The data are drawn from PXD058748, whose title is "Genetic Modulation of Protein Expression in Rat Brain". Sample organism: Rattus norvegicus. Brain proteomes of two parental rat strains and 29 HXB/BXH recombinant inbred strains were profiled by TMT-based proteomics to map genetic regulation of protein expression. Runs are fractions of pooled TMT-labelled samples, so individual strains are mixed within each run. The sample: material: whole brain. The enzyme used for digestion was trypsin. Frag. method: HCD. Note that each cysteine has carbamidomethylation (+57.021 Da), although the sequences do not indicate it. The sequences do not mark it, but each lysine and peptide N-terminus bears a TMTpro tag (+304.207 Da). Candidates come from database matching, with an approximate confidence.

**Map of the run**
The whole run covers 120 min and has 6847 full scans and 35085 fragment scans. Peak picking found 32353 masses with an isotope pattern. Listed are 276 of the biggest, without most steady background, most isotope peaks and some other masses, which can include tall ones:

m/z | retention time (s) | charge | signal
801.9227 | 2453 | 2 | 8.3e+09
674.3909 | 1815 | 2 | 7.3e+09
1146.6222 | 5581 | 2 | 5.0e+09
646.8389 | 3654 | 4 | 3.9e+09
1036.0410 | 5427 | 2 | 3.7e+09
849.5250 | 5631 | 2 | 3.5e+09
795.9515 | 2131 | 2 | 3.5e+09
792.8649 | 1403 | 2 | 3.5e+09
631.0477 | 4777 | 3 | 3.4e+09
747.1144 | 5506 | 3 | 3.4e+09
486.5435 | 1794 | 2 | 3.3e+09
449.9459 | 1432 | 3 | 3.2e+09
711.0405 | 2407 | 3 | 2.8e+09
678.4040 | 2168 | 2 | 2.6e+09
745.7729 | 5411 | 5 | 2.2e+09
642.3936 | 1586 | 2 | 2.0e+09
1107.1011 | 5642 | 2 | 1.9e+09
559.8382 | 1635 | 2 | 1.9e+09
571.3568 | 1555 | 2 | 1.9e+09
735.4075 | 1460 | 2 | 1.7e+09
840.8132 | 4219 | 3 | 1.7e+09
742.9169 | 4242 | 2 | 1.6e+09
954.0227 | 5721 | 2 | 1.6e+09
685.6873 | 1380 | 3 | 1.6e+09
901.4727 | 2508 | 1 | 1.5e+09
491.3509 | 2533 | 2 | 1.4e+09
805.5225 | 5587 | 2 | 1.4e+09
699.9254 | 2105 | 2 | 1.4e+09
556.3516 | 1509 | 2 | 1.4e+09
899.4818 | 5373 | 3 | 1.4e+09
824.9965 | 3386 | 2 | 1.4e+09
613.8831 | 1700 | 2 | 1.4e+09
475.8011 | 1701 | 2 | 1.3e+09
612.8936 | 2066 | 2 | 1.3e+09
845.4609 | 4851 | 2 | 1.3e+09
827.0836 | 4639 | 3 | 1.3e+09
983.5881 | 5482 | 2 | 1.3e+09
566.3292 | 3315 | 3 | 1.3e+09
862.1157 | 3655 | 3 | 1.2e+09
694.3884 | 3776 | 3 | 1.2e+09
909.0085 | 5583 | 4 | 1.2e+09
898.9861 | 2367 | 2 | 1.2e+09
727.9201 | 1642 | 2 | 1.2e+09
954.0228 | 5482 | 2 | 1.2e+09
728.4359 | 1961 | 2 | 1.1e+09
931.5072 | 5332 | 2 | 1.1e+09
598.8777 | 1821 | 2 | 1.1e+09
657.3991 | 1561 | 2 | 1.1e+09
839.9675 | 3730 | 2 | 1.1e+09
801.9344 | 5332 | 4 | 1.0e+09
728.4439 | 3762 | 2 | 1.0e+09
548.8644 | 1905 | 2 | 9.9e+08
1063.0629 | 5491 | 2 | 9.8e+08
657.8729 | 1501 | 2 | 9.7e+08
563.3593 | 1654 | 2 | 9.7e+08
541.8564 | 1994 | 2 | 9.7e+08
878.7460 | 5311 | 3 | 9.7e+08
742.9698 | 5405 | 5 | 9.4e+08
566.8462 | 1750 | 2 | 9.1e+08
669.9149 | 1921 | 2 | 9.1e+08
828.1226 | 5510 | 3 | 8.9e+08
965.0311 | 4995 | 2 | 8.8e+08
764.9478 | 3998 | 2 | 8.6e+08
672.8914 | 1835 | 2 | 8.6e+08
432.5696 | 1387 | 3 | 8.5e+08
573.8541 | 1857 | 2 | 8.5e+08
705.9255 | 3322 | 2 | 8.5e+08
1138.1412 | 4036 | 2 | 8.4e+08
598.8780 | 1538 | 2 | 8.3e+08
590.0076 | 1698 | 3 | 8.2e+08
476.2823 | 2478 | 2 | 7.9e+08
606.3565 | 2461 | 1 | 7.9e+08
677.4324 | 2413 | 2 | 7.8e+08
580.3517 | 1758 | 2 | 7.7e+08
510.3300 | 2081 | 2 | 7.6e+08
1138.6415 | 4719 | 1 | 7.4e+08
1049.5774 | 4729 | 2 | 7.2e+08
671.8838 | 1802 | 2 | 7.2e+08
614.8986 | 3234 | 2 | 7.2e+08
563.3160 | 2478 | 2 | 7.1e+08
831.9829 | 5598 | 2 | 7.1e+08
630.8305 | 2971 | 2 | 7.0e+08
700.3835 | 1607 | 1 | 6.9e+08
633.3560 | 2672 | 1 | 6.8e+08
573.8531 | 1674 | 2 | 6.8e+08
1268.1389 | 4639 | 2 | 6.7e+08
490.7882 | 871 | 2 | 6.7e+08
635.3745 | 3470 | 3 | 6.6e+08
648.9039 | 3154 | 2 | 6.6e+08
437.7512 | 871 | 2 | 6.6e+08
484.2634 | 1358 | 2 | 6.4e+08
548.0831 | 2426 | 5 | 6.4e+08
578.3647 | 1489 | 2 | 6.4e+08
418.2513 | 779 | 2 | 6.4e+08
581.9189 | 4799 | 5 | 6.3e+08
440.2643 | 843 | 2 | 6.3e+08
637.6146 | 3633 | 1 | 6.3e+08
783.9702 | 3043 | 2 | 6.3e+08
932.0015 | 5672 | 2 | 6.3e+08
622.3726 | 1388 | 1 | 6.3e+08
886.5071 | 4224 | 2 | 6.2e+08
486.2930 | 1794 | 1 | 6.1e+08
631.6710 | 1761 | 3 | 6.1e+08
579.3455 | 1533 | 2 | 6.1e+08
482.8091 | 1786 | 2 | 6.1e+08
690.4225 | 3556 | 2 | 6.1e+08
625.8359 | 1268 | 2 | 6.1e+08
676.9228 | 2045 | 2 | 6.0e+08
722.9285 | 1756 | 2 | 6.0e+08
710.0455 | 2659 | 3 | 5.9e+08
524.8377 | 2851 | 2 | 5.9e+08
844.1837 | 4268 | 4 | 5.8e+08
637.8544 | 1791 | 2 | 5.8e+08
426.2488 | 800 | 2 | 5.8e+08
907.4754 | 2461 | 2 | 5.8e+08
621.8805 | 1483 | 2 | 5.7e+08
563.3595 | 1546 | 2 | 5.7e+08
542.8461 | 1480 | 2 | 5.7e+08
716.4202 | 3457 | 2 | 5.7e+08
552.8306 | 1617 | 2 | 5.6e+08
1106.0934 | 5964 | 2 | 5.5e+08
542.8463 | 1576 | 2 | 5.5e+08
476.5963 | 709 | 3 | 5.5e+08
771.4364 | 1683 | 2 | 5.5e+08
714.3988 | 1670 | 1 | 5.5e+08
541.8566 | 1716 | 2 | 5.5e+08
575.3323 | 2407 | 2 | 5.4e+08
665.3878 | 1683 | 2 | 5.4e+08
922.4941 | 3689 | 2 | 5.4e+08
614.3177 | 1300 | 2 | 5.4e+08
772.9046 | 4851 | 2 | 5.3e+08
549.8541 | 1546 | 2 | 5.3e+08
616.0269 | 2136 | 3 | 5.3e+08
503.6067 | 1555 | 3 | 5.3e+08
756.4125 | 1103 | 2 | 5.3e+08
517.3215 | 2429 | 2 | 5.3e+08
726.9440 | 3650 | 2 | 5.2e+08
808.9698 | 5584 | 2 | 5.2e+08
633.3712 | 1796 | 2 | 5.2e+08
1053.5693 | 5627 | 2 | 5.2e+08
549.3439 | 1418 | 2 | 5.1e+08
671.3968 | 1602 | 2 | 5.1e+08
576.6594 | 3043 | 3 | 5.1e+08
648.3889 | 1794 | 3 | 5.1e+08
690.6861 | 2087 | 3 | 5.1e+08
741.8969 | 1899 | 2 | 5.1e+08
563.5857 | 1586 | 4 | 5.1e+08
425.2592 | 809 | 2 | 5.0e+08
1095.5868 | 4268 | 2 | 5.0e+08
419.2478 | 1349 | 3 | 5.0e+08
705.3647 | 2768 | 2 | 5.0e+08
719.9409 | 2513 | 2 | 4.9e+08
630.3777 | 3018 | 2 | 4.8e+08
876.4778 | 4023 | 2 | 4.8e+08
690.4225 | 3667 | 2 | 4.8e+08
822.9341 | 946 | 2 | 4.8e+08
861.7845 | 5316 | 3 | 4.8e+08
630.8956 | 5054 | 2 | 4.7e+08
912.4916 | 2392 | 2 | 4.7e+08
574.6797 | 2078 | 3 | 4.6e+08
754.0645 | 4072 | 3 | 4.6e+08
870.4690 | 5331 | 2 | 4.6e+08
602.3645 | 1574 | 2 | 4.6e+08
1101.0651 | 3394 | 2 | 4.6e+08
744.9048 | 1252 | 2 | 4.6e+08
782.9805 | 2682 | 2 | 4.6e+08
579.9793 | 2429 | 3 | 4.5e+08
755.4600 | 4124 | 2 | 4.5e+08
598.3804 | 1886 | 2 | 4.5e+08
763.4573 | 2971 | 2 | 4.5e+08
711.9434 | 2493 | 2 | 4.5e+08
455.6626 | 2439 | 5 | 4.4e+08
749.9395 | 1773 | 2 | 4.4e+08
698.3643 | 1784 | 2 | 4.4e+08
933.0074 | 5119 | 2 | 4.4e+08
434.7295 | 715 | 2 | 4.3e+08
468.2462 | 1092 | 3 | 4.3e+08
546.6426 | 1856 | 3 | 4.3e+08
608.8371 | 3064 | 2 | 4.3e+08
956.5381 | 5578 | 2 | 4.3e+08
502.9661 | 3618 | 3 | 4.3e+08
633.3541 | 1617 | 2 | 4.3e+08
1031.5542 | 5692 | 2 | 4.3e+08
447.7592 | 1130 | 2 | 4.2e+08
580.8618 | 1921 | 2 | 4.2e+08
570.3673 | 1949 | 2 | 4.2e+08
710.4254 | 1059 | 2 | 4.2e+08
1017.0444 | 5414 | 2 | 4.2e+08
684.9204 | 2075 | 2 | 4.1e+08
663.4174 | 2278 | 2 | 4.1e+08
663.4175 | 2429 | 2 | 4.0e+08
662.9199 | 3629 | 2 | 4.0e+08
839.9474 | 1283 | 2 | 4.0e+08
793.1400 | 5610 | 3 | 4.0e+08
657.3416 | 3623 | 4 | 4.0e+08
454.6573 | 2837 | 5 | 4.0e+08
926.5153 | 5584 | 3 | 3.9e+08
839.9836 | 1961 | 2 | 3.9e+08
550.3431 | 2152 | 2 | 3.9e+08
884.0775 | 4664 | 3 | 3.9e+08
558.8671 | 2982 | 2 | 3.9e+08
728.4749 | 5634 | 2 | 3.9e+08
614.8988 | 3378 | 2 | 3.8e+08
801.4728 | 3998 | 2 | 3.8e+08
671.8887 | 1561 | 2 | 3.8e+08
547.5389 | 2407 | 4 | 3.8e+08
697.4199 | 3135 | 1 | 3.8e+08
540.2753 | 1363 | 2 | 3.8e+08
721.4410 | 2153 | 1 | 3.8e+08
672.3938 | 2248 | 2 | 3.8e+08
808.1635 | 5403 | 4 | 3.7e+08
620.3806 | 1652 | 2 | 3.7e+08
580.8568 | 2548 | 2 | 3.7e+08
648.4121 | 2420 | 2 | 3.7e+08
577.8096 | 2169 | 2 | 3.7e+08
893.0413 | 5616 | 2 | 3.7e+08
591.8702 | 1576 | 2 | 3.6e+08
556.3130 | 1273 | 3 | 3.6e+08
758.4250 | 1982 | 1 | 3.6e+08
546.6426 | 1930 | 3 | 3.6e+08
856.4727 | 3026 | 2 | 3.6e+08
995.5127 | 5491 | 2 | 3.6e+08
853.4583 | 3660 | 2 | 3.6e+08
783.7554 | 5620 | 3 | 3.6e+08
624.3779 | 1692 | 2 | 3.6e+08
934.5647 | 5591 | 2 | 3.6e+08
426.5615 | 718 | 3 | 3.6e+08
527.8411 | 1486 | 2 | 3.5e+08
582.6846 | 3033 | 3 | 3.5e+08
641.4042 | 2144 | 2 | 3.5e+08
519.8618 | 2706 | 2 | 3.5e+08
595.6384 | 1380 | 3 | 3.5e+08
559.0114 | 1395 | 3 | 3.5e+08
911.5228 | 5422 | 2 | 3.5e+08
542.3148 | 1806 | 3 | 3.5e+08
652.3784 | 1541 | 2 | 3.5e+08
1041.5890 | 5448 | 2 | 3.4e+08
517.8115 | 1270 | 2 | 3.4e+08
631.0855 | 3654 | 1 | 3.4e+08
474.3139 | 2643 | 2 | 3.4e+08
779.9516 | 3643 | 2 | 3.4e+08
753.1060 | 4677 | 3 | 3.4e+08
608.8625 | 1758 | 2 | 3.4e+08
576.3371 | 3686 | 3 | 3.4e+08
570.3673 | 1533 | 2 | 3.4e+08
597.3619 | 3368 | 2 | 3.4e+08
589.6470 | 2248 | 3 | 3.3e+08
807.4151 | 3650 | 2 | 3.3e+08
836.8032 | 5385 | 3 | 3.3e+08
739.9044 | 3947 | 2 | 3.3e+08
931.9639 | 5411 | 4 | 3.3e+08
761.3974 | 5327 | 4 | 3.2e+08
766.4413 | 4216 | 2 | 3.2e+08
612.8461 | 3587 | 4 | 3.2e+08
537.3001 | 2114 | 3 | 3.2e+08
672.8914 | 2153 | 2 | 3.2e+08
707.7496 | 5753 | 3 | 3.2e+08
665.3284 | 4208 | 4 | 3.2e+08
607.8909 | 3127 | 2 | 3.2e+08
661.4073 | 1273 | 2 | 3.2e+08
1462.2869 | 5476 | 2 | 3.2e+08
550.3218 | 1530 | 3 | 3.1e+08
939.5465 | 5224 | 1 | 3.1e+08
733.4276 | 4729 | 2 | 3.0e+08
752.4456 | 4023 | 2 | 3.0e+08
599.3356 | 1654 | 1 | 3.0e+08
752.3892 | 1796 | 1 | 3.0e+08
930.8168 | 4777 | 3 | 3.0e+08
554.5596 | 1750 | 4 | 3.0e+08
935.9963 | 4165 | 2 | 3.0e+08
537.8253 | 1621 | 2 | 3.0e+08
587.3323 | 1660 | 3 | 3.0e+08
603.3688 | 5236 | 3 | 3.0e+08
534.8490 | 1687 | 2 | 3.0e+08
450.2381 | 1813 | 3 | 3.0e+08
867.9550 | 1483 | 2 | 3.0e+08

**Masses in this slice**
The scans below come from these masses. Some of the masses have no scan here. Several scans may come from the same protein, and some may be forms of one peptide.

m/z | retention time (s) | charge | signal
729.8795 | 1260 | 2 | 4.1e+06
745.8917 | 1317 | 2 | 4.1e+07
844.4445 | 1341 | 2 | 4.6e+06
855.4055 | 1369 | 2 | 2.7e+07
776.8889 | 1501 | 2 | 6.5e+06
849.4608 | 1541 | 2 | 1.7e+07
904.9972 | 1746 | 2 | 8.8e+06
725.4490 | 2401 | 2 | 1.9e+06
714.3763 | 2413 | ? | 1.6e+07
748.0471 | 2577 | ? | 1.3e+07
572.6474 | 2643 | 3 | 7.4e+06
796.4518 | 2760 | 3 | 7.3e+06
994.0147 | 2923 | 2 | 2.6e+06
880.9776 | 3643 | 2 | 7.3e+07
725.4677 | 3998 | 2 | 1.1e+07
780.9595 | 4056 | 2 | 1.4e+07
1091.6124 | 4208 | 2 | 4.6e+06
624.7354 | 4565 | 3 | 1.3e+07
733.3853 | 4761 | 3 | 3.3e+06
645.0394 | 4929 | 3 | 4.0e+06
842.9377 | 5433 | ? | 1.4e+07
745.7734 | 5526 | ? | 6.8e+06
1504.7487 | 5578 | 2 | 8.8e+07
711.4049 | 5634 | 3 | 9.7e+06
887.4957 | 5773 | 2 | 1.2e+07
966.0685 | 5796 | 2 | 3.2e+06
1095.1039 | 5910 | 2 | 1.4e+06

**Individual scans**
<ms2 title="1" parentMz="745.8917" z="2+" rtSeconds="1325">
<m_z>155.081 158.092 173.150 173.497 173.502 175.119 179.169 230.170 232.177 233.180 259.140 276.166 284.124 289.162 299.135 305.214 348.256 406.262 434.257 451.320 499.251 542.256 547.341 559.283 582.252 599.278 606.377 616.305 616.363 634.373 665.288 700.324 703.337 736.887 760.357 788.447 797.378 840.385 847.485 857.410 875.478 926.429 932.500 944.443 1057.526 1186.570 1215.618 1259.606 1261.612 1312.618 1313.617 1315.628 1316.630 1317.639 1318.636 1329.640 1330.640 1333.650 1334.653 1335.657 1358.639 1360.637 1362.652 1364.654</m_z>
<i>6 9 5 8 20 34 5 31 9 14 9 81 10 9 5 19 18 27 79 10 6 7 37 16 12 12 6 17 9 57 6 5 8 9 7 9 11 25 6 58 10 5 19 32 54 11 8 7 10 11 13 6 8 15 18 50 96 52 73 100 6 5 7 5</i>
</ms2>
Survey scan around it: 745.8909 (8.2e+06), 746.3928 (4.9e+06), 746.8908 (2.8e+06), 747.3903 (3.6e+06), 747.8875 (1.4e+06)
Shortlist: {"ELSPGSGPGETR": 0.99}
What each peak is: 155.081 is internal PG, 158.092 is y1-NH3+, 175.119 is y1+, 259.140 is y2-NH3+, 276.166 is y2+, 284.124 is internal PGE, 299.135 is internal PGSG, 305.214 is intact tag, 406.262 is a1+, 434.257 is b1+, 542.256 is y5-NH3+, 547.341 is b2+, 559.283 is y5+, 599.278 is y6-NH3+, 606.377 is a3+, 616.305 is y6+, 616.363 is b3-H2O+, 634.373 is b3+, 703.337 is y7+, 736.887 is prec-H2O++, 760.357 is y8+, 788.447 is b5+, 840.385 is y9-NH3+, 847.485 is a6+, 857.410 is y9+, 875.478 is b6+, 926.429 is y10-H2O+, 932.500 is b7+, 944.443 is y10+, 1057.526 is y11+, 1215.618 is b10+

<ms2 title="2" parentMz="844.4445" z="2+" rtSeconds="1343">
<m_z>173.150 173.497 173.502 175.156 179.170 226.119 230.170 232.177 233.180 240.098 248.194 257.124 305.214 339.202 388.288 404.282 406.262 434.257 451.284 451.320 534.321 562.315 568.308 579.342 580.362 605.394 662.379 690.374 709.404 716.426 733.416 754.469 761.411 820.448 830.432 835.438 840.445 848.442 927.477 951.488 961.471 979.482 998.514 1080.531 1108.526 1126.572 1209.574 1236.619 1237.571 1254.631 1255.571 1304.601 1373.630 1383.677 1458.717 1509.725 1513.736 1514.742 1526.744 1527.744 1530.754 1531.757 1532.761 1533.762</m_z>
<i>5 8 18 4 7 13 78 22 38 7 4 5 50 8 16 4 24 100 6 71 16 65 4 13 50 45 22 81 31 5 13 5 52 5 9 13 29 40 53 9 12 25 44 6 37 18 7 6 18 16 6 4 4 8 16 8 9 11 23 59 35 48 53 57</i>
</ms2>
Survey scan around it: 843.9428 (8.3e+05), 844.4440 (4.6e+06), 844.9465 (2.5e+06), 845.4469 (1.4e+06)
Shortlist: {"EQQASMEEK": 0.99}
What each peak is: 257.124 is internal QQ, 305.214 is intact tag, 406.262 is a1+, 434.257 is b1+, 451.320 is y1+, 534.321 is a2+, 562.315 is b2+, 580.362 is y2+, 662.379 is a3+, 690.374 is b3+, 709.404 is y3+, 733.416 is a4+, 761.411 is b4+, 820.448 is a5+, 830.432 is b5-H2O+, 835.438 is prec-H2O++, 840.445 is y4+, 848.442 is b5+, 927.477 is y5+, 951.488 is a6+, 961.471 is b6-H2O+, 979.482 is b6+, 998.514 is y6+, 1080.531 is a7+, 1108.526 is b7+, 1126.572 is y7+, 1209.574 is a8+, 1236.619 is y8-H2O+, 1237.571 is b8+, 1254.631 is y8+

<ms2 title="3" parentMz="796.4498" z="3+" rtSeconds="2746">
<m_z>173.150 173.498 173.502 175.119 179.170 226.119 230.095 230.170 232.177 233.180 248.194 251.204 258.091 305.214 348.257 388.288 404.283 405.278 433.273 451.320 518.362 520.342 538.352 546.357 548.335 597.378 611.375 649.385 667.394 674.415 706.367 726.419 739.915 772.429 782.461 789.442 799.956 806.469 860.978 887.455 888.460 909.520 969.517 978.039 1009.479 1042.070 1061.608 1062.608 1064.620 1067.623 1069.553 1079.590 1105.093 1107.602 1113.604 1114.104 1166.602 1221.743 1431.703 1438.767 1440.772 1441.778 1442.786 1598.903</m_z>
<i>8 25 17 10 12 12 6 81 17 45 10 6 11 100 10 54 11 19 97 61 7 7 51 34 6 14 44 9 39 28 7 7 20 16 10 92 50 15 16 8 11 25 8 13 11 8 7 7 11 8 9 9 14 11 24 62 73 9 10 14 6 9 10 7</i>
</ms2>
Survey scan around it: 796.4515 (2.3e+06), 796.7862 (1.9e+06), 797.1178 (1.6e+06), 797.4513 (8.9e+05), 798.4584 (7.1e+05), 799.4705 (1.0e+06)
Shortlist: {"QLQDKPCLEESK": 0.99}
What each peak is: 230.095 is internal PC-CO, 258.091 is internal PC, 305.214 is intact tag, 405.278 is a1+, 433.273 is b1+, 451.320 is y1+, 518.362 is a2+, 520.342 is y2-H2O+, 538.352 is y2+, 546.357 is b2+, 548.335 is internal DK, 611.375 is b5++, 649.385 is y3-H2O+, 667.394 is y3+, 674.415 is b3+, 739.915 is b7++, 789.442 is b4+, 799.956 is y8++, 860.978 is b9++, 909.520 is y5+, 978.039 is y11++, 1069.553 is y6+, 1166.602 is y7+, 1221.743 is b5+, 1598.903 is y8+

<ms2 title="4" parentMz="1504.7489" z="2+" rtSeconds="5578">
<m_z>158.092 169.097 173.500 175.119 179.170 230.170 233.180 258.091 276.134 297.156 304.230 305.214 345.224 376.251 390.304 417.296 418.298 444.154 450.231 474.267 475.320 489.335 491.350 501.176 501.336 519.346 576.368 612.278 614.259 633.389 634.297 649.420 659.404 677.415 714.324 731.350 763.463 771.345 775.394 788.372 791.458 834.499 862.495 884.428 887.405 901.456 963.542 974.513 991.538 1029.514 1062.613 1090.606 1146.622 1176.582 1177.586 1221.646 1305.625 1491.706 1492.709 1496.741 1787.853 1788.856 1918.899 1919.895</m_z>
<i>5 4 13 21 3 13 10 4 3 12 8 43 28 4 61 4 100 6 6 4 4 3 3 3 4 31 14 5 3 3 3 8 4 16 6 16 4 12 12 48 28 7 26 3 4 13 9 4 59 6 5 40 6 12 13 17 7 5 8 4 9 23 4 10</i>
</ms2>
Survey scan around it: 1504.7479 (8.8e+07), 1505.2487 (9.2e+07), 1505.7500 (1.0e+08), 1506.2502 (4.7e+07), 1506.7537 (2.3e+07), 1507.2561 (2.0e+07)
Shortlist: {"ITGTNAEVMPAQWEFQIGPCEGIR": 0.99}
What each peak is: 158.092 is y1-NH3+, 169.097 is internal PA, 175.119 is y1+, 258.091 is internal PC, 276.134 is internal FQ, 297.156 is internal PAQ, 305.214 is intact tag, 345.224 is y3+, 390.304 is a1+, 418.298 is b1+, 444.154 is internal GPCE, 474.267 is y4+, 491.350 is a2+, 501.336 is b2-H2O+, 519.346 is b2+, 576.368 is b3+, 612.278 is internal PAQWE, 634.297 is y5+, 649.420 is a4+, 659.404 is b4-H2O+, 677.415 is b4+, 714.324 is y6-NH3+, 731.350 is y6+, 763.463 is a5+, 771.345 is y7-NH3+, 788.372 is y7+, 791.458 is b5+, 834.499 is a6+, 862.495 is b6+, 884.428 is y8-NH3+, 901.456 is y8+, 963.542 is a7+, 974.513 is b7-NH3+, 991.538 is b7+, 1029.514 is y9+, 1062.613 is a8+, 1090.606 is b8+, 1176.582 is y10+, 1177.586 is y10+ iso1, 1221.646 is b9+, 1305.625 is y11+, 1491.706 is y12+, 1492.709 is y12+ iso1, 1787.853 is y15+, 1918.899 is y16+

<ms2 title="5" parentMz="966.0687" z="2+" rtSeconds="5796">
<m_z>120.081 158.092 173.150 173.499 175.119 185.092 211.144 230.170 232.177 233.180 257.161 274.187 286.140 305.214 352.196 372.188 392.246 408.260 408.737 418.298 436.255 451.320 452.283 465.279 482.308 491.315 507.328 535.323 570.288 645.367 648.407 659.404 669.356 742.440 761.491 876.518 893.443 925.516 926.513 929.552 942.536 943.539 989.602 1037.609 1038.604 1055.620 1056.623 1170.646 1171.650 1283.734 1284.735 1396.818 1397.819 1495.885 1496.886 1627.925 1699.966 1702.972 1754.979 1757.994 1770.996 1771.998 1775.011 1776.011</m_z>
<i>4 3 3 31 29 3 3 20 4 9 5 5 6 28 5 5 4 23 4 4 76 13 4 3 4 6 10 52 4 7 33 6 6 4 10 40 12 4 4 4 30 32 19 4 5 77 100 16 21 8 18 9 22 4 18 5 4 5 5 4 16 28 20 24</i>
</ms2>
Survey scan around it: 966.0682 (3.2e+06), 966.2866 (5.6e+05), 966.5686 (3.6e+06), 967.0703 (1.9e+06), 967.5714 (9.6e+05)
Shortlist: {"MVLLDLPSIGSQVVR": 0.99}
What each peak is: 158.092 is y1-NH3+, 175.119 is y1+, 185.092 is internal PS, 211.144 is internal LP, 257.161 is y2-NH3+, 274.187 is y2+, 305.214 is intact tag, 372.188 is internal GSQV, 408.260 is a1+, 436.255 is b1+, 507.328 is a2+, 535.323 is b2+, 570.288 is internal PSIGSQ, 645.367 is y6+, 648.407 is b3+, 761.491 is b4+, 876.518 is b5+, 925.516 is y9-NH3+, 926.513 is y9-NH3+ iso1, 942.536 is y9+, 943.539 is y9+ iso1, 989.602 is b6+, 1037.609 is y10-H2O+, 1038.604 is y10-H2O+ iso1, 1055.620 is y10+, 1056.623 is y10+ iso1, 1170.646 is y11+, 1171.650 is y11+ iso1, 1283.734 is y12+, 1396.818 is y13+, 1495.885 is y14+

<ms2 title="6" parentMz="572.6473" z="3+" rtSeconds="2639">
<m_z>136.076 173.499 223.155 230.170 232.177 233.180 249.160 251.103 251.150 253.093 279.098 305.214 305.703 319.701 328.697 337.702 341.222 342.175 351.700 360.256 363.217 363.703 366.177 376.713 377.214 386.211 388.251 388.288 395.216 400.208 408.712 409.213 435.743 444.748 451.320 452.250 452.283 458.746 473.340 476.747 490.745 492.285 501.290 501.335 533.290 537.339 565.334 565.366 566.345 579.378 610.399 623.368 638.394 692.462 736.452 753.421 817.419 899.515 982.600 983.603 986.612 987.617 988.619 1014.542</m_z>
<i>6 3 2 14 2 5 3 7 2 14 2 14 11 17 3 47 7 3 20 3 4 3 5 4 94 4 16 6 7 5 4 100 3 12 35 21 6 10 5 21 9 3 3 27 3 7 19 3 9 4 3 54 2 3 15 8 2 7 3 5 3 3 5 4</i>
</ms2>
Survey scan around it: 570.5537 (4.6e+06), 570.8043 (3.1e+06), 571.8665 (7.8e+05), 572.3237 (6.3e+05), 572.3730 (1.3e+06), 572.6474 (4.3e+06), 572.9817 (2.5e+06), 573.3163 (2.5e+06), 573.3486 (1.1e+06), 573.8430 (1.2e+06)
Shortlist: {"M(ox)LHDYIGDK": 0.99}
What each peak is: 136.076 is imm. Y, 223.155 is internal LH-CO, 251.103 is internal DY-CO, 251.150 is internal LH, 253.093 is internal HD, 279.098 is internal DY, 305.214 is intact tag, 351.700 is b3++, 366.177 is internal LHD, 400.208 is b4-H2O++, 409.213 is b4++, 451.320 is y1+, 452.250 is b1+, 490.745 is b5++, 501.335 is b2-CH4SO+, 537.339 is a2+, 565.334 is b2+, 566.345 is y2+, 623.368 is y3+, 638.394 is b3-CH4SO+, 736.452 is y4+, 753.421 is b4-CH4SO+, 817.419 is b4+, 899.515 is y5+, 1014.542 is y6+

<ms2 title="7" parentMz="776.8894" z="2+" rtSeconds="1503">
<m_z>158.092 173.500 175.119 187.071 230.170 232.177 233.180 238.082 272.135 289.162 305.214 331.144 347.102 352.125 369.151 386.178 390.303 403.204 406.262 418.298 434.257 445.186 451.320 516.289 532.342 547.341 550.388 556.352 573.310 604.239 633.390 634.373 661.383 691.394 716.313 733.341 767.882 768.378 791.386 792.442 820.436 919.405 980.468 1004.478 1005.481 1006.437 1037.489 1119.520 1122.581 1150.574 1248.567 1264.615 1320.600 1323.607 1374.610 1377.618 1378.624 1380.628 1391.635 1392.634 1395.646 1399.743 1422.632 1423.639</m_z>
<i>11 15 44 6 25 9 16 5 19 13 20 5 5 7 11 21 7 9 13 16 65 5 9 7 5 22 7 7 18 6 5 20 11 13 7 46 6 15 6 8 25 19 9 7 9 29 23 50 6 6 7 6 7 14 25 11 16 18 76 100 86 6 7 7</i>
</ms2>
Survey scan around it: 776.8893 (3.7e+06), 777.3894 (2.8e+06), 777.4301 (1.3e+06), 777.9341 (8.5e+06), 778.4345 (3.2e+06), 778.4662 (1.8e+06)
Shortlist: {"ELSGECGLNNR": 0.99}
What each peak is: 158.092 is y1-NH3+, 175.119 is y1+, 187.071 is internal GE, 272.135 is y2-NH3+, 289.162 is y2+, 305.214 is intact tag, 331.144 is internal CGL, 347.102 is internal GEC, 386.178 is y3-NH3+, 403.204 is y3+, 406.262 is a1+, 434.257 is b1+, 445.186 is internal CGLN, 516.289 is y4+, 547.341 is b2+, 573.310 is y5+, 634.373 is b3+, 691.394 is b4+, 716.313 is y6-NH3+, 733.341 is y6+, 767.882 is prec-H2O++, 768.378 is prec-NH3++, 792.442 is a5+, 820.436 is b5+, 919.405 is y8+, 980.468 is b6+, 1006.437 is y9+, 1037.489 is b7+, 1119.520 is y10+, 1122.581 is a8+, 1150.574 is b8+, 1264.615 is b9+

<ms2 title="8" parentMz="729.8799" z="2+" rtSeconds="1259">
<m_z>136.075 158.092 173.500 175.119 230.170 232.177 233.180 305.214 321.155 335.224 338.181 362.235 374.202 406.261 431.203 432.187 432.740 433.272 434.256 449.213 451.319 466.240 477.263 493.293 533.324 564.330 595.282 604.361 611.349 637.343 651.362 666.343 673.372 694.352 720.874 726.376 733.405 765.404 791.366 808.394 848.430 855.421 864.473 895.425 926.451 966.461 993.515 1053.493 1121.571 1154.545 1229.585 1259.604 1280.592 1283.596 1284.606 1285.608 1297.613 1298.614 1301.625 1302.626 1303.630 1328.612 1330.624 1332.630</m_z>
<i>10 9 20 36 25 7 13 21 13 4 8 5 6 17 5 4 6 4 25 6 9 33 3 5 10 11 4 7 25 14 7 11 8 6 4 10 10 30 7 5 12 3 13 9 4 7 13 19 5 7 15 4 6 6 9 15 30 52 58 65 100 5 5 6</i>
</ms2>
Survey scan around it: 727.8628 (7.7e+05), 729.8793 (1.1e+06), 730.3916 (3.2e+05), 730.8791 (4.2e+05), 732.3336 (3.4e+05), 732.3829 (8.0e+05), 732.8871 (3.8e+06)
Shortlist: {"TSASNVEQYR": 0.99}
What each peak is: 136.075 is imm. Y, 158.092 is y1-NH3+, 175.119 is y1+, 305.214 is intact tag, 321.155 is y2-NH3+, 338.181 is y2+, 406.261 is b1+, 449.213 is y3-NH3+, 466.240 is y3+, 493.293 is b2+, 564.330 is b3+, 595.282 is y4+, 651.362 is b4+, 694.352 is y5+, 720.874 is prec-H2O++, 765.404 is b5+, 791.366 is y6-NH3+, 808.394 is y6+, 864.473 is b6+, 895.425 is y7+, 966.461 is y8+, 993.515 is b7+, 1053.493 is y9+, 1121.571 is b8+

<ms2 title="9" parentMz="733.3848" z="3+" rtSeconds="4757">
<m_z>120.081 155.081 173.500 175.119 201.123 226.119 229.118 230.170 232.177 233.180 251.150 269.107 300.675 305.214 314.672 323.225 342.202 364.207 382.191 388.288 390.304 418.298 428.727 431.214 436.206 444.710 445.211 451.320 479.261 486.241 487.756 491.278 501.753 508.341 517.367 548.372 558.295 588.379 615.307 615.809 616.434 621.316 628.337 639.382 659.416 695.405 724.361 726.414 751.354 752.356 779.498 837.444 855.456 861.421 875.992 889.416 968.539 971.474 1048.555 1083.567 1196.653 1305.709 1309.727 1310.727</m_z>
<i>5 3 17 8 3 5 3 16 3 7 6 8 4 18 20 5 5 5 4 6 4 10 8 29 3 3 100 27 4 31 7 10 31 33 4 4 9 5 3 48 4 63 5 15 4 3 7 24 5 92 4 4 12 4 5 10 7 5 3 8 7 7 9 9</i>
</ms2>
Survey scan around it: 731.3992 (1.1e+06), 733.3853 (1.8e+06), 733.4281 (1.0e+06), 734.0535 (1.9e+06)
Shortlist: {"NSDMHLLDLESMGK": 0.99}
What each peak is: 201.123 is internal LD-CO, 229.118 is internal LD, 251.150 is internal HL, 269.107 is internal MH, 305.214 is intact tag, 342.202 is internal LLD, 382.191 is internal MHL, 436.206 is b5-H2O++, 445.211 is b5++, 451.320 is y1+, 479.261 is internal HLLD, 501.753 is b6++, 508.341 is y2+, 558.295 is b7++, 615.809 is b8++, 621.316 is b3+, 639.382 is y3+, 724.361 is a4+, 726.414 is y4+, 752.356 is b4+, 837.444 is y5-H2O+, 855.456 is y5+, 861.421 is a5+, 889.416 is b5+, 968.539 is y6+, 1083.567 is y7+, 1196.653 is y8+, 1309.727 is y9+, 1310.727 is y9+ iso1

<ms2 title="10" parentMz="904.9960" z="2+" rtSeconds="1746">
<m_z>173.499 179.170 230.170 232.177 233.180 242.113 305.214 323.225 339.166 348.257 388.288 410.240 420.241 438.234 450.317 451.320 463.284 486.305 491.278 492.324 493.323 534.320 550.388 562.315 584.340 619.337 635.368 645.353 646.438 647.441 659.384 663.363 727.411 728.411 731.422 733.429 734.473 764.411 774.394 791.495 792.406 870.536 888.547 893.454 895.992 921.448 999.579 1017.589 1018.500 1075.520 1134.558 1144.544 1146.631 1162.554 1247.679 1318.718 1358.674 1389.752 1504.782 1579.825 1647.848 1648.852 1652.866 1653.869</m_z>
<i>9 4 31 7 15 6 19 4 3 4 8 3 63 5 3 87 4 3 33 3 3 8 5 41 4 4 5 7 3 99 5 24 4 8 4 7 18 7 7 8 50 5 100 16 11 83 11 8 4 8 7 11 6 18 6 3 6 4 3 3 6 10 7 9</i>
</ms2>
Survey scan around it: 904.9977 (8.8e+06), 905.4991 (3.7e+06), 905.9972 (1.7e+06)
Shortlist: {"DAATEEPGSPVK": 0.99}
What each peak is: 242.113 is internal PGS, 305.214 is intact tag, 339.166 is internal PGSP, 420.241 is b1+, 438.234 is internal PGSPV, 451.320 is y1+, 463.284 is a2+, 491.278 is b2+, 534.320 is a3+, 550.388 is y2+, 562.315 is b3+, 635.368 is a4+, 645.353 is b4-H2O+, 647.441 is y3+, 663.363 is b4+, 734.473 is y4+, 764.411 is a5+, 774.394 is b5-H2O+, 791.495 is y5+, 792.406 is b5+, 870.536 is y6-H2O+, 888.547 is y6+, 893.454 is a6+, 895.992 is prec-H2O++, 921.448 is b6+, 999.579 is y7-H2O+, 1017.589 is y7+, 1018.500 is b7+, 1075.520 is b8+, 1134.558 is a9+, 1144.544 is b9-H2O+, 1146.631 is y8+, 1162.554 is b9+, 1247.679 is y9+, 1318.718 is y10+, 1358.674 is b11+, 1389.752 is y11+

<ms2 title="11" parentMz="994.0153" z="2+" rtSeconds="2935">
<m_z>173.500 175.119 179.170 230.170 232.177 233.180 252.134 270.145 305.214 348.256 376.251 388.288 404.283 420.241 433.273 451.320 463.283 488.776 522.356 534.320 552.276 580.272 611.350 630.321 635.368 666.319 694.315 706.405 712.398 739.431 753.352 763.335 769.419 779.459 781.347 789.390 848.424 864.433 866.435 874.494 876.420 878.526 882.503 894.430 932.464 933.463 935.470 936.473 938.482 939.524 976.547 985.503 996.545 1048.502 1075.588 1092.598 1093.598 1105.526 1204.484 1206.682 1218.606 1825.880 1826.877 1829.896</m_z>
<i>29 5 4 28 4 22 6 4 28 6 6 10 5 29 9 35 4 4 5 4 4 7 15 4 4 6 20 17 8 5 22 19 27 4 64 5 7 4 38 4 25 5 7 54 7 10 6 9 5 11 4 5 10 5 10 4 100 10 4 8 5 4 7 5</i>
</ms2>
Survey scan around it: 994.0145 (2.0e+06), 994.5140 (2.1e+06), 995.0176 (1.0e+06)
Shortlist: {"DCNSLPGGLGTCK": 0.99}
What each peak is: 305.214 is intact tag, 420.241 is b1+, 451.320 is y1+, 552.276 is a2+, 580.272 is b2+, 611.350 is y2+, 666.319 is a3+, 694.315 is b3+, 712.398 is y3+, 753.352 is a4+, 763.335 is b4-H2O+, 769.419 is y4+, 781.347 is b4+, 866.435 is a5+, 876.420 is b5-H2O+, 882.503 is y5+, 894.430 is b5+, 939.524 is y6+, 985.503 is prec-NH3++, 996.545 is y7+, 1048.502 is b7+, 1075.588 is y8-H2O+, 1093.598 is y8+, 1105.526 is b8+, 1206.682 is y9+, 1218.606 is b9+

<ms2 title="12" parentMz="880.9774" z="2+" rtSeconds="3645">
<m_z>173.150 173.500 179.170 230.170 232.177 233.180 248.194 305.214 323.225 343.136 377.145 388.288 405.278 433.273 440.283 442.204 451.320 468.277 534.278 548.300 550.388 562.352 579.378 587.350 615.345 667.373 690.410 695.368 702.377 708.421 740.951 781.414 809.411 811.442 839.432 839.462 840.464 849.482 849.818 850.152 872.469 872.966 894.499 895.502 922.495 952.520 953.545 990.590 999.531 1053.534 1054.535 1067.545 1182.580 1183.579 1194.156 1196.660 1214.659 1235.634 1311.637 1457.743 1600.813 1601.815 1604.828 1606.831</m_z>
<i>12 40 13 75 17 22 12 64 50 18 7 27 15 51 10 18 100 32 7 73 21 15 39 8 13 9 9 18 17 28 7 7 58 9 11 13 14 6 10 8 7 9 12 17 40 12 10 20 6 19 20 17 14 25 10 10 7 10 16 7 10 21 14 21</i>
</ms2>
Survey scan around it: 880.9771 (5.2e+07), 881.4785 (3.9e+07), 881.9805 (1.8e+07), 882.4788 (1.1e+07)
Shortlist: {"QDFNLMEQK": 0.99}
What each peak is: 305.214 is intact tag, 377.145 is internal DFN, 405.278 is a1+, 433.273 is b1+, 451.320 is y1+, 548.300 is b2+, 562.352 is y2-NH3+, 579.378 is y2+, 667.373 is a3+, 690.410 is y3-H2O+, 695.368 is b3+, 708.421 is y3+, 781.414 is a4+, 809.411 is b4+, 839.462 is y4+, 840.464 is y4+ iso1, 872.469 is prec-NH3++, 872.966 is prec-NH3++ iso1, 894.499 is a5+, 922.495 is b5+, 1053.534 is b6+, 1054.535 is b6+ iso1, 1182.580 is b7+

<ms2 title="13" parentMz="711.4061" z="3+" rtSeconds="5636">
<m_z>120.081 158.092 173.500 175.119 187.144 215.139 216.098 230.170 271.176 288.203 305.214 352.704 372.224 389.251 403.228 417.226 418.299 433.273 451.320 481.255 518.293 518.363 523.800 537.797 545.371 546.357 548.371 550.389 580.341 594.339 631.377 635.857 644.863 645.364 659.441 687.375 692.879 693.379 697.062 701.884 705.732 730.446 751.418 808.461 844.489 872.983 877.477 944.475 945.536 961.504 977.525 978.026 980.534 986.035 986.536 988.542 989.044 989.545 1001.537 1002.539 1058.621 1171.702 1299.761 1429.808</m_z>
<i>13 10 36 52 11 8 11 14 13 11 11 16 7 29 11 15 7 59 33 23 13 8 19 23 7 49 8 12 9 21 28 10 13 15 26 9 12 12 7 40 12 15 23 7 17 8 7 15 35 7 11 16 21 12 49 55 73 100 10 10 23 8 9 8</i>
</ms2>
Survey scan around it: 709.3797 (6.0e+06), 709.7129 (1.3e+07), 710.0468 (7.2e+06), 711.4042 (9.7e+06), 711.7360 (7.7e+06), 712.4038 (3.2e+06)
Shortlist: {"QRDEQLLTNVLETLR": 0.99}
What each peak is: 158.092 is y1-NH3+, 175.119 is y1+, 187.144 is internal LT-CO, 215.139 is internal LT, 216.098 is internal TN, 271.176 is y2-NH3+, 288.203 is y2+, 305.214 is intact tag, 352.704 is b3++, 372.224 is y3-NH3+, 389.251 is y3+, 417.226 is b4++, 433.273 is b1+, 481.255 is b5++, 518.293 is y4+, 537.797 is b6++, 594.339 is b7++, 631.377 is y5+, 635.857 is b8-H2O++, 644.863 is b8++, 645.364 is b8++ iso1, 687.375 is b3-NH3+, 692.879 is b9-H2O++, 693.379 is b9-H2O++ iso1, 701.884 is b9++, 705.732 is prec-NH3+++, 730.446 is y6+, 751.418 is b10++, 844.489 is y7+, 944.475 is b5-NH3+, 945.536 is y8+, 961.504 is b5+, 1058.621 is y9+, 1171.702 is y10+, 1299.761 is y11+

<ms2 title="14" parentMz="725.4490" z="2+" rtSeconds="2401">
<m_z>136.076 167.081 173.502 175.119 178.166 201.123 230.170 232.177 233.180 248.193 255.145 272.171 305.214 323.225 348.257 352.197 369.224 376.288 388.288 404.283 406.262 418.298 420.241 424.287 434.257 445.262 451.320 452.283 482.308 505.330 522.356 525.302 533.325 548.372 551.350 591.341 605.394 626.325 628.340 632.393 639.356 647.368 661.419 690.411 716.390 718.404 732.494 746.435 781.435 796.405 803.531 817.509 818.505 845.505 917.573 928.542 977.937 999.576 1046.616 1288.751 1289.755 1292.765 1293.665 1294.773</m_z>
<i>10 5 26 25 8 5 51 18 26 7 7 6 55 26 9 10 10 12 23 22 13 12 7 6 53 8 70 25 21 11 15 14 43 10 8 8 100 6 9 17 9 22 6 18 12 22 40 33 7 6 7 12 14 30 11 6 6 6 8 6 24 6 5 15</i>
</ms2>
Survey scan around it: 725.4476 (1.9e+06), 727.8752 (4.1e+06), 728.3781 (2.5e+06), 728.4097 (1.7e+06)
Shortlist: {"EVVGGVPGK": 0.99}
What each peak is: 305.214 is intact tag, 406.262 is a1+, 434.257 is b1+, 451.320 is y1+, 505.330 is a2+, 533.325 is b2+, 605.394 is y3+, 632.393 is b3+, 746.435 is b5+, 817.509 is a6+, 818.505 is y6+, 845.505 is b6+, 917.573 is y7+, 999.576 is b8+

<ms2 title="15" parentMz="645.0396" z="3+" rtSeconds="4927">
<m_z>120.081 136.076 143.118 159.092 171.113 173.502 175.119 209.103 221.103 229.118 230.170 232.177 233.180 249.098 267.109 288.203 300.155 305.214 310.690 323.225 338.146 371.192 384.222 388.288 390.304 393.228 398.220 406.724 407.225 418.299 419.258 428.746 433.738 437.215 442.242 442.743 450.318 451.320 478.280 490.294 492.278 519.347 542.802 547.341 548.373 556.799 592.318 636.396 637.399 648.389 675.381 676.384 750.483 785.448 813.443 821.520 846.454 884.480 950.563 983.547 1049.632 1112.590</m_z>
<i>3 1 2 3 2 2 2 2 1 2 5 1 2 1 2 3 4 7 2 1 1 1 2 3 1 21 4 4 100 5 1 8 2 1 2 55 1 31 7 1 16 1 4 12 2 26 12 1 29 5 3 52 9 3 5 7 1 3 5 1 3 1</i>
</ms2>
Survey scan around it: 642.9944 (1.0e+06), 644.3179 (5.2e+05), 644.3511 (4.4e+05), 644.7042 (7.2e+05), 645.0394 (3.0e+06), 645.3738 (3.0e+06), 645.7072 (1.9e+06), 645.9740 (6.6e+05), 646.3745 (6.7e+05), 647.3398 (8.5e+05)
Shortlist: {"LEEHAVEALWK": 0.99}
What each peak is: 143.118 is internal AV-CO, 159.092 is imm. W, 171.113 is internal AV, 209.103 is internal HA, 229.118 is internal VE, 249.098 is internal EH-H2O, 267.109 is internal EH, 300.155 is internal AVE, 305.214 is intact tag, 310.690 is y2-NH3++, 338.146 is internal EHA, 371.192 is internal AVEA, 390.304 is a1+, 398.220 is b4-H2O++, 407.225 is b4++, 418.299 is b1+, 433.738 is b5-H2O++, 437.215 is internal EHAV, 442.743 is b5++, 451.320 is y1+, 492.278 is b6++, 519.347 is a2+, 547.341 is b2+, 556.799 is b7++, 592.318 is b8++, 637.399 is y2+, 648.389 is a3+, 676.384 is b3+, 750.483 is y3+, 785.448 is a4+, 813.443 is b4+, 821.520 is y4+, 884.480 is b5+, 950.563 is y5+, 983.547 is b6+, 1049.632 is y6+, 1112.590 is b7+

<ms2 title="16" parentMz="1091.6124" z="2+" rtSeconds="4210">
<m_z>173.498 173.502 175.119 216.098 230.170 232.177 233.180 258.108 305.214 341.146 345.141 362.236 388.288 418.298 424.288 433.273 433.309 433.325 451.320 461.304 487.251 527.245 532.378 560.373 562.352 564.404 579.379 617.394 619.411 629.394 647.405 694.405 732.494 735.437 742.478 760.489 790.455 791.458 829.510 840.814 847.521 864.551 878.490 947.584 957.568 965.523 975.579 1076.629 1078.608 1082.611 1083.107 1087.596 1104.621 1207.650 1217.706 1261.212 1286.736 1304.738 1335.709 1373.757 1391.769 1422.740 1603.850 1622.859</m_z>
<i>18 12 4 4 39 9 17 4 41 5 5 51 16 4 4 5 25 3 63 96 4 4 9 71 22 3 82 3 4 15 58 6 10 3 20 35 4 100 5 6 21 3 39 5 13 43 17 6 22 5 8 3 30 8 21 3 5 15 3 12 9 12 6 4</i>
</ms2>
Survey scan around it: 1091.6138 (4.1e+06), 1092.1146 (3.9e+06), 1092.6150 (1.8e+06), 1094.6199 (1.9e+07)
Shortlist: {"GVVSLSQELSSPDQK": 0.99}
What each peak is: 216.098 is internal SQ, 258.108 is internal QE, 305.214 is intact tag, 341.146 is internal PDQ, 345.141 is internal SQE, 362.236 is b1+, 433.309 is a2+, 451.320 is y1+, 461.304 is b2+, 532.378 is a3+, 560.373 is b3+, 562.352 is y2-NH3+, 579.379 is y2+, 619.411 is a4+, 629.394 is b4-H2O+, 647.405 is b4+, 694.405 is y3+, 732.494 is a5+, 742.478 is b5-H2O+, 760.489 is b5+, 791.458 is y4+, 829.510 is b6-H2O+, 847.521 is b6+, 878.490 is y5+, 947.584 is a7+, 957.568 is b7-H2O+, 965.523 is y6+, 975.579 is b7+, 1076.629 is a8+, 1078.608 is y7+, 1082.611 is prec-H2O++, 1083.107 is prec-NH3++, 1087.596 is b8-NH3+, 1104.621 is b8+, 1207.650 is y8+, 1217.706 is b9+, 1286.736 is b10-H2O+, 1304.738 is b10+, 1335.709 is y9+, 1373.757 is b11-H2O+, 1391.769 is b11+, 1422.740 is y10+, 1603.850 is b13+, 1622.859 is y12+

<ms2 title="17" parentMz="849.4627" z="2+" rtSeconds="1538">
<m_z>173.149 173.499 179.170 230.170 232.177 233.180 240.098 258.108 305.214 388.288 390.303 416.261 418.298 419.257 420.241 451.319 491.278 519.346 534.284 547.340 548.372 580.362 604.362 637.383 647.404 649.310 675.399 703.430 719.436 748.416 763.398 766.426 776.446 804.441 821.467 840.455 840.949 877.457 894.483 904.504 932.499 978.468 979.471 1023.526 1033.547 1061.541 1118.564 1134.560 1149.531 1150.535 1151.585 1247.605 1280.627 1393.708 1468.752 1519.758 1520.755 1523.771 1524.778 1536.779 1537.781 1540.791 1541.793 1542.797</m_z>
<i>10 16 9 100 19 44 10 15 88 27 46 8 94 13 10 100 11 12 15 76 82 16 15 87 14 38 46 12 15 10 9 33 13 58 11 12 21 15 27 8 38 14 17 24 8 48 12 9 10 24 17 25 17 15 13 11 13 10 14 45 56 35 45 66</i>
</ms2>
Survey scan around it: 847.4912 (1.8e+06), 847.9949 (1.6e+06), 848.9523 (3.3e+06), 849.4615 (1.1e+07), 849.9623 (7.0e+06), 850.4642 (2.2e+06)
Shortlist: {"LEQEQEGEK": 0.99}
What each peak is: 240.098 is internal EQ-H2O, 258.108 is internal EQ, 305.214 is intact tag, 390.303 is a1+, 418.298 is b1+, 451.319 is y1+, 519.346 is a2+, 547.340 is b2+, 580.362 is y2+, 637.383 is y3+, 647.404 is a3+, 675.399 is b3+, 748.416 is y4-H2O+, 766.426 is y4+, 776.446 is a4+, 804.441 is b4+, 840.455 is prec-H2O++, 840.949 is prec-NH3++, 877.457 is y5-NH3+, 894.483 is y5+, 904.504 is a5+, 932.499 is b5+, 1023.526 is y6+, 1033.547 is a6+, 1061.541 is b6+, 1118.564 is b7+, 1134.560 is y7-NH3+, 1151.585 is y7+, 1247.605 is b8+, 1280.627 is y8+

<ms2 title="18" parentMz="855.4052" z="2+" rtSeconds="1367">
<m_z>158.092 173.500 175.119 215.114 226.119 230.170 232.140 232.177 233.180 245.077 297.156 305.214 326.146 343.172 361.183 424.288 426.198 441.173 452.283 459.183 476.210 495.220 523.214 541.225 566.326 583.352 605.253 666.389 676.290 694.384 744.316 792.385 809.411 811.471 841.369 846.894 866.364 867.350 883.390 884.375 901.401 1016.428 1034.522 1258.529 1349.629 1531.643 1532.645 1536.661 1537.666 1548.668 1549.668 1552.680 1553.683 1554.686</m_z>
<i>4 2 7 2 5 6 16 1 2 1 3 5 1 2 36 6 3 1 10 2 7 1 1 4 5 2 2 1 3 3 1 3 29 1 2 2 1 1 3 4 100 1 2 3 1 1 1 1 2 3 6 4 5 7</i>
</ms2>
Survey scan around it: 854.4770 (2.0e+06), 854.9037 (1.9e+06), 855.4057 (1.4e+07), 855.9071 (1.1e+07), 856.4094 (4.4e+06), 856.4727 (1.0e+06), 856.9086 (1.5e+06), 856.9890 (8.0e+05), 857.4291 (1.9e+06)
Shortlist: {"FNQDPQAEDEGR": 0.99}
What each peak is: 158.092 is y1-NH3+, 175.119 is y1+, 215.114 is y2-NH3+, 226.119 is internal PQ, 232.140 is y2+, 245.077 is internal ED, 297.156 is internal PQA, 305.214 is intact tag, 343.172 is y3-H2O+, 361.183 is y3+, 424.288 is a1+, 426.198 is internal PQAE, 452.283 is b1+, 459.183 is y4-NH3+, 476.210 is y4+, 541.225 is internal PQAED, 566.326 is b2+, 605.253 is y5+, 666.389 is a3+, 676.290 is y6+, 694.384 is b3+, 792.385 is b4-NH3+, 809.411 is b4+, 846.894 is prec-NH3++, 883.390 is y8-H2O+, 884.375 is y8-NH3+, 901.401 is y8+, 1016.428 is y9+, 1034.522 is b6+, 1258.529 is y11+, 1349.629 is b9+

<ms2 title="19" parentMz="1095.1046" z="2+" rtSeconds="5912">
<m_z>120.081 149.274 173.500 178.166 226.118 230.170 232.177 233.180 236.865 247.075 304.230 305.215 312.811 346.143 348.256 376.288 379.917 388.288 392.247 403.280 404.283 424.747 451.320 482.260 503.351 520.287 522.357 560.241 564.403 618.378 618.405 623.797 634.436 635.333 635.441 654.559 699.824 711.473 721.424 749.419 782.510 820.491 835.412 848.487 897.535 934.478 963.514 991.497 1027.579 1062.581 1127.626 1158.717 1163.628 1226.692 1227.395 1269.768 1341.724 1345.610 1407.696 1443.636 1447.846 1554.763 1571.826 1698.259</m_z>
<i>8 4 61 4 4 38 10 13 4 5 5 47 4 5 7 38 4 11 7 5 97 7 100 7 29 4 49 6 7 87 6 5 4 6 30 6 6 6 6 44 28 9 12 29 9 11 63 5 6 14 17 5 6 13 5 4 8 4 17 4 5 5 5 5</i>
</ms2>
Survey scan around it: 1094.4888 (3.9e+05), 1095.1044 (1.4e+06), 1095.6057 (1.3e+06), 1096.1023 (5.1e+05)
Shortlist: {"VVDMVDVTEDFLAK": 0.99}
What each peak is: 120.081 is imm. F, 247.075 is internal DM, 305.215 is intact tag, 346.143 is internal VDM, 376.288 is a1+, 404.283 is b1+, 451.320 is y1+, 503.351 is b2+, 522.357 is y2+, 618.378 is b3+, 635.441 is y3+, 721.424 is a4+, 749.419 is b4+, 782.510 is y4+, 820.491 is a5+, 835.412 is y12-NH3++, 848.487 is b5+, 897.535 is y5+, 963.514 is b6+, 1062.581 is b7+, 1127.626 is y7+, 1163.628 is b8+, 1226.692 is y8+, 1341.724 is y9+, 1407.696 is b10+, 1554.763 is b11+, 1571.826 is y11+

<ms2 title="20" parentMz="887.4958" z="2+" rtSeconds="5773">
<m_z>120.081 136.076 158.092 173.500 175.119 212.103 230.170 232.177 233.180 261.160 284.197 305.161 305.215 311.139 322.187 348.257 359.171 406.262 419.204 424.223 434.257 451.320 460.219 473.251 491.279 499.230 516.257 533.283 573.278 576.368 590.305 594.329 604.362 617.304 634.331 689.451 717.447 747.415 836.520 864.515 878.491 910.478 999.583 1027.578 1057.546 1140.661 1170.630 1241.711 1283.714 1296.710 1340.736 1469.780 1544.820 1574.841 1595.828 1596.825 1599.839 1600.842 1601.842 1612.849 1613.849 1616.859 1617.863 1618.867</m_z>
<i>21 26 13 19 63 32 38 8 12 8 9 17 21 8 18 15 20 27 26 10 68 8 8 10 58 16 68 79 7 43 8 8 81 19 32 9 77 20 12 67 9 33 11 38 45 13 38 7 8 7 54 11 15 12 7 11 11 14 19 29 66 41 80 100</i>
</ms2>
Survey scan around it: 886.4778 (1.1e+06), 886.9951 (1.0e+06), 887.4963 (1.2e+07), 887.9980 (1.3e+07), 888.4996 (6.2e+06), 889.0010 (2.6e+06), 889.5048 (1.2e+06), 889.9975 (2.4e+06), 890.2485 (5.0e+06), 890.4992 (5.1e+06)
Shortlist: {"EGILFYITPNFR": 0.99}
What each peak is: 120.081 is imm. F, 136.076 is imm. Y, 158.092 is y1-NH3+, 175.119 is y1+, 212.103 is internal PN, 261.160 is internal LF, 284.197 is internal GIL, 305.161 is y2-NH3+, 305.215 is intact tag, 311.139 is internal FY, 322.187 is y2+, 359.171 is internal PNF, 406.262 is a1+, 419.204 is y3-NH3+, 424.223 is internal LFY, 434.257 is b1+, 460.219 is internal TPNF, 491.279 is b2+, 516.257 is y4-NH3+, 533.283 is y4+, 576.368 is a3+, 604.362 is b3+, 617.304 is y5-NH3+, 634.331 is y5+, 689.451 is a4+, 717.447 is b4+, 747.415 is y6+, 836.520 is a5+, 864.515 is b5+, 878.491 is prec-H2O++, 910.478 is y7+, 999.583 is a6+, 1027.578 is b6+, 1057.546 is y8+, 1140.661 is b7+, 1170.630 is y9+, 1241.711 is b8+, 1283.714 is y10+, 1340.736 is y11+

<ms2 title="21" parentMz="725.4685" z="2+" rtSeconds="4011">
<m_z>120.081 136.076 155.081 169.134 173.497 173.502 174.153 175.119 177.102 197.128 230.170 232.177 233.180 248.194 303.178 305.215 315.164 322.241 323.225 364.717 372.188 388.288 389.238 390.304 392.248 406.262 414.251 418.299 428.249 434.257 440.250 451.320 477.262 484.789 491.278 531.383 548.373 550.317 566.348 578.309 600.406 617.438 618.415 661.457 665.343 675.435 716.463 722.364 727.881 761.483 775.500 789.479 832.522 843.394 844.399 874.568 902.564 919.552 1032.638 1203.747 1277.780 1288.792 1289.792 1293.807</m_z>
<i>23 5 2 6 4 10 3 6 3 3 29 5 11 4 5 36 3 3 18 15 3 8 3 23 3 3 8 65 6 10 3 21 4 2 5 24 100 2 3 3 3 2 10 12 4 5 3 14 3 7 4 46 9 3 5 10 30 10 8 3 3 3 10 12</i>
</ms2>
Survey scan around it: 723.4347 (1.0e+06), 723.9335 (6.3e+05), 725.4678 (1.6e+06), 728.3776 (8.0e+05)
Shortlist: {"ILSGNLPK": 0.99}
What each peak is: 305.215 is intact tag, 372.188 is internal LSGN, 390.304 is a1+, 418.299 is b1+, 451.320 is y1+, 531.383 is b2+, 548.373 is y2+, 600.406 is b3-H2O+, 618.415 is b3+, 661.457 is y3+, 675.435 is b4+, 716.463 is prec-H2O++, 761.483 is a5+, 775.500 is y4+, 789.479 is b5+, 832.522 is y5+, 874.568 is a6+, 902.564 is b6+, 919.552 is y6+, 1032.638 is y7+

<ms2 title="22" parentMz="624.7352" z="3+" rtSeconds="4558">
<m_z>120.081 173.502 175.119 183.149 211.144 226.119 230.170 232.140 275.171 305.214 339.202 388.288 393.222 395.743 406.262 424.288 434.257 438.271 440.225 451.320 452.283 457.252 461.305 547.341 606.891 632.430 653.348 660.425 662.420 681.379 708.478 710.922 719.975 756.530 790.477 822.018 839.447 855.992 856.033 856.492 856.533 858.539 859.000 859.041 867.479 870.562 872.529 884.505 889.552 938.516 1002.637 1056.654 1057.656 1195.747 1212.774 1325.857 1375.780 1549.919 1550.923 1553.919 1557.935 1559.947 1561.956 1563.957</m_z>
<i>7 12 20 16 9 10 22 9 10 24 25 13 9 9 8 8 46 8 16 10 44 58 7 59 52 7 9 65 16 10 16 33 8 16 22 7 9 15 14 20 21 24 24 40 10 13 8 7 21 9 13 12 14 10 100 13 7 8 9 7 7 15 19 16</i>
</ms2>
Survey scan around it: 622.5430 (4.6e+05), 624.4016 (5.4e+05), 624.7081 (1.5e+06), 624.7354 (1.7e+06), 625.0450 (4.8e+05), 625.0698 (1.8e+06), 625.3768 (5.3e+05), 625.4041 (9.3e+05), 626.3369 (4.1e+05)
Shortlist: {"ELLPIIKPQGR": 0.99}
What each peak is: 175.119 is y1+, 183.149 is internal LP-CO, 211.144 is internal LP, 226.119 is internal PQ, 232.140 is y2+, 305.214 is intact tag, 406.262 is a1+, 434.257 is b1+, 440.225 is y4-NH3+, 457.252 is y4+, 547.341 is b2+, 606.891 is y8++, 632.430 is a3+, 660.425 is b3+, 708.478 is b7++, 719.975 is y10++, 756.530 is internal PIIK, 870.562 is b5+, 872.529 is y5-NH3+, 889.552 is y5+, 1002.637 is y6+, 1195.747 is y8-NH3+, 1212.774 is y8+, 1325.857 is y9+

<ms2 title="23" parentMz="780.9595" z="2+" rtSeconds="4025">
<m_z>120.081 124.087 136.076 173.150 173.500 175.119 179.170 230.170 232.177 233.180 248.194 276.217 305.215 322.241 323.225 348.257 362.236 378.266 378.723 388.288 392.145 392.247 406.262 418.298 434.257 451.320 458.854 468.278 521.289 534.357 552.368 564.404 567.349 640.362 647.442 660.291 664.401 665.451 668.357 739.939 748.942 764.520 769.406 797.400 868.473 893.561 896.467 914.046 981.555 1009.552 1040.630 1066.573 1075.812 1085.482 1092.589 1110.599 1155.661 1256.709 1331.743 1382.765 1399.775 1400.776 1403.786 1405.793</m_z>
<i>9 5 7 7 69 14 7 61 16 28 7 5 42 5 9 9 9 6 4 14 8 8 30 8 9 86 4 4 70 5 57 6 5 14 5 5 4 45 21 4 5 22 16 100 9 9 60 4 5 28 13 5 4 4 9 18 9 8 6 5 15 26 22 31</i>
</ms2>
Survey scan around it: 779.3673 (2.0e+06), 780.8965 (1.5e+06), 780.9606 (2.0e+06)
Shortlist: {"TDFEVLTK": 0.99}
What each peak is: 120.081 is imm. F, 305.215 is intact tag, 378.266 is a1+, 392.145 is internal DFE, 406.262 is b1+, 451.320 is y1+, 521.289 is b2+, 534.357 is y2-H2O+, 552.368 is y2+, 640.362 is a3+, 647.442 is y3-H2O+, 665.451 is y3+, 668.357 is b3+, 764.520 is y4+, 769.406 is a4+, 797.400 is b4+, 868.473 is a5+, 893.561 is y5+, 896.467 is b5+, 981.555 is a6+, 1009.552 is b6+, 1040.630 is y6+, 1092.589 is b7-H2O+, 1110.599 is b7+, 1155.661 is y7+

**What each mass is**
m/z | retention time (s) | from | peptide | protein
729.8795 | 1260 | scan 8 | TSASNVEQYR | Tpr
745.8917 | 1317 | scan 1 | ELSPGSGPGETR | Epb41l2
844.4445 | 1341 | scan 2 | EQQASMEEK | Tpr
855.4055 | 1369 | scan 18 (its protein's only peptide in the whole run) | FNQDPQAEDEGR | Ate1 (rests on one peptide)
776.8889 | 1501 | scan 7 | ELSGECGLNNR | Tsc2
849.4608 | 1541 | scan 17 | LEQEQEGEK | Add2
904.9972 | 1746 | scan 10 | DAATEEPGSPVK | Add2
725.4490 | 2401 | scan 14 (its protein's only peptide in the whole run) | EVVGGVPGK | Myom1 (rests on one peptide)
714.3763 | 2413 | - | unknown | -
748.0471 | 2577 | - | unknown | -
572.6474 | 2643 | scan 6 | M(ox)LHDYIGDK | Npepps
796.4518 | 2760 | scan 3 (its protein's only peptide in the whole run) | QLQDKPCLEESK | Pnpla8 (rests on one peptide)
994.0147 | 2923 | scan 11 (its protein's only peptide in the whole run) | DCNSLPGGLGTCK | Epha5 (rests on one peptide)
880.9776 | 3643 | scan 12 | QDFNLMEQK | Add2
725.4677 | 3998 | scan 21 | ILSGNLPK | Vps53
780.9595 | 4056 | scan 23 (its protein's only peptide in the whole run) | TDFEVLTK | Map2k7 (rests on one peptide)
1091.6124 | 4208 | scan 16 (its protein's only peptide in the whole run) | GVVSLSQELSSPDQK | Ap4m1 (rests on one peptide)
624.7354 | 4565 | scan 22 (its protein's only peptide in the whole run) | ELLPIIKPQGR | Cbr1 (rests on one peptide)
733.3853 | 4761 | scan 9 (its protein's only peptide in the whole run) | NSDMHLLDLESMGK | Rabgap1 (rests on one peptide)
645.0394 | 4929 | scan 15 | LEEHAVEALWK | Tsc2
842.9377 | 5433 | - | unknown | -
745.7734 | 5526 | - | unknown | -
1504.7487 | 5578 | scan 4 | ITGTNAEVMPAQWEFQIGPCEGIR | Glul
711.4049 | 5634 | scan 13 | QRDEQLLTNVLETLR | Cpsf2
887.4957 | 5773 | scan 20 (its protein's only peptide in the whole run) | EGILFYITPNFR | Slc6a1 (rests on one peptide)
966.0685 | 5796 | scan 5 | MVLLDLPSIGSQVVR | Vps53
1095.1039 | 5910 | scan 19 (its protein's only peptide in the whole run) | VVDMVDVTEDFLAK | Ntmt1 (rests on one peptide)

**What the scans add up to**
- Scans 2 and 8: 2 peptides of Nucleoprotein TPR (Tpr, F1MA98). These scans cover residues 266-274 and 957-966 of its 2360 residues.
- Scans 5 and 21: 2 peptides of Vacuolar protein sorting-associated protein 53 homolog (Vps53, A6HGU5). These scans cover residues 512-519 and 705-719 of its 832 residues.
- Scans 7 and 15: 2 peptides of Tuberin (Tsc2, P49816). These scans cover residues 47-57 and 73-83 of its 1809 residues.
- Scans 10, 12 and 17: 3 peptides of Beta-adducin (Add2, Q05764). These scans cover residues 43-51 and 577-597 of its 725 residues.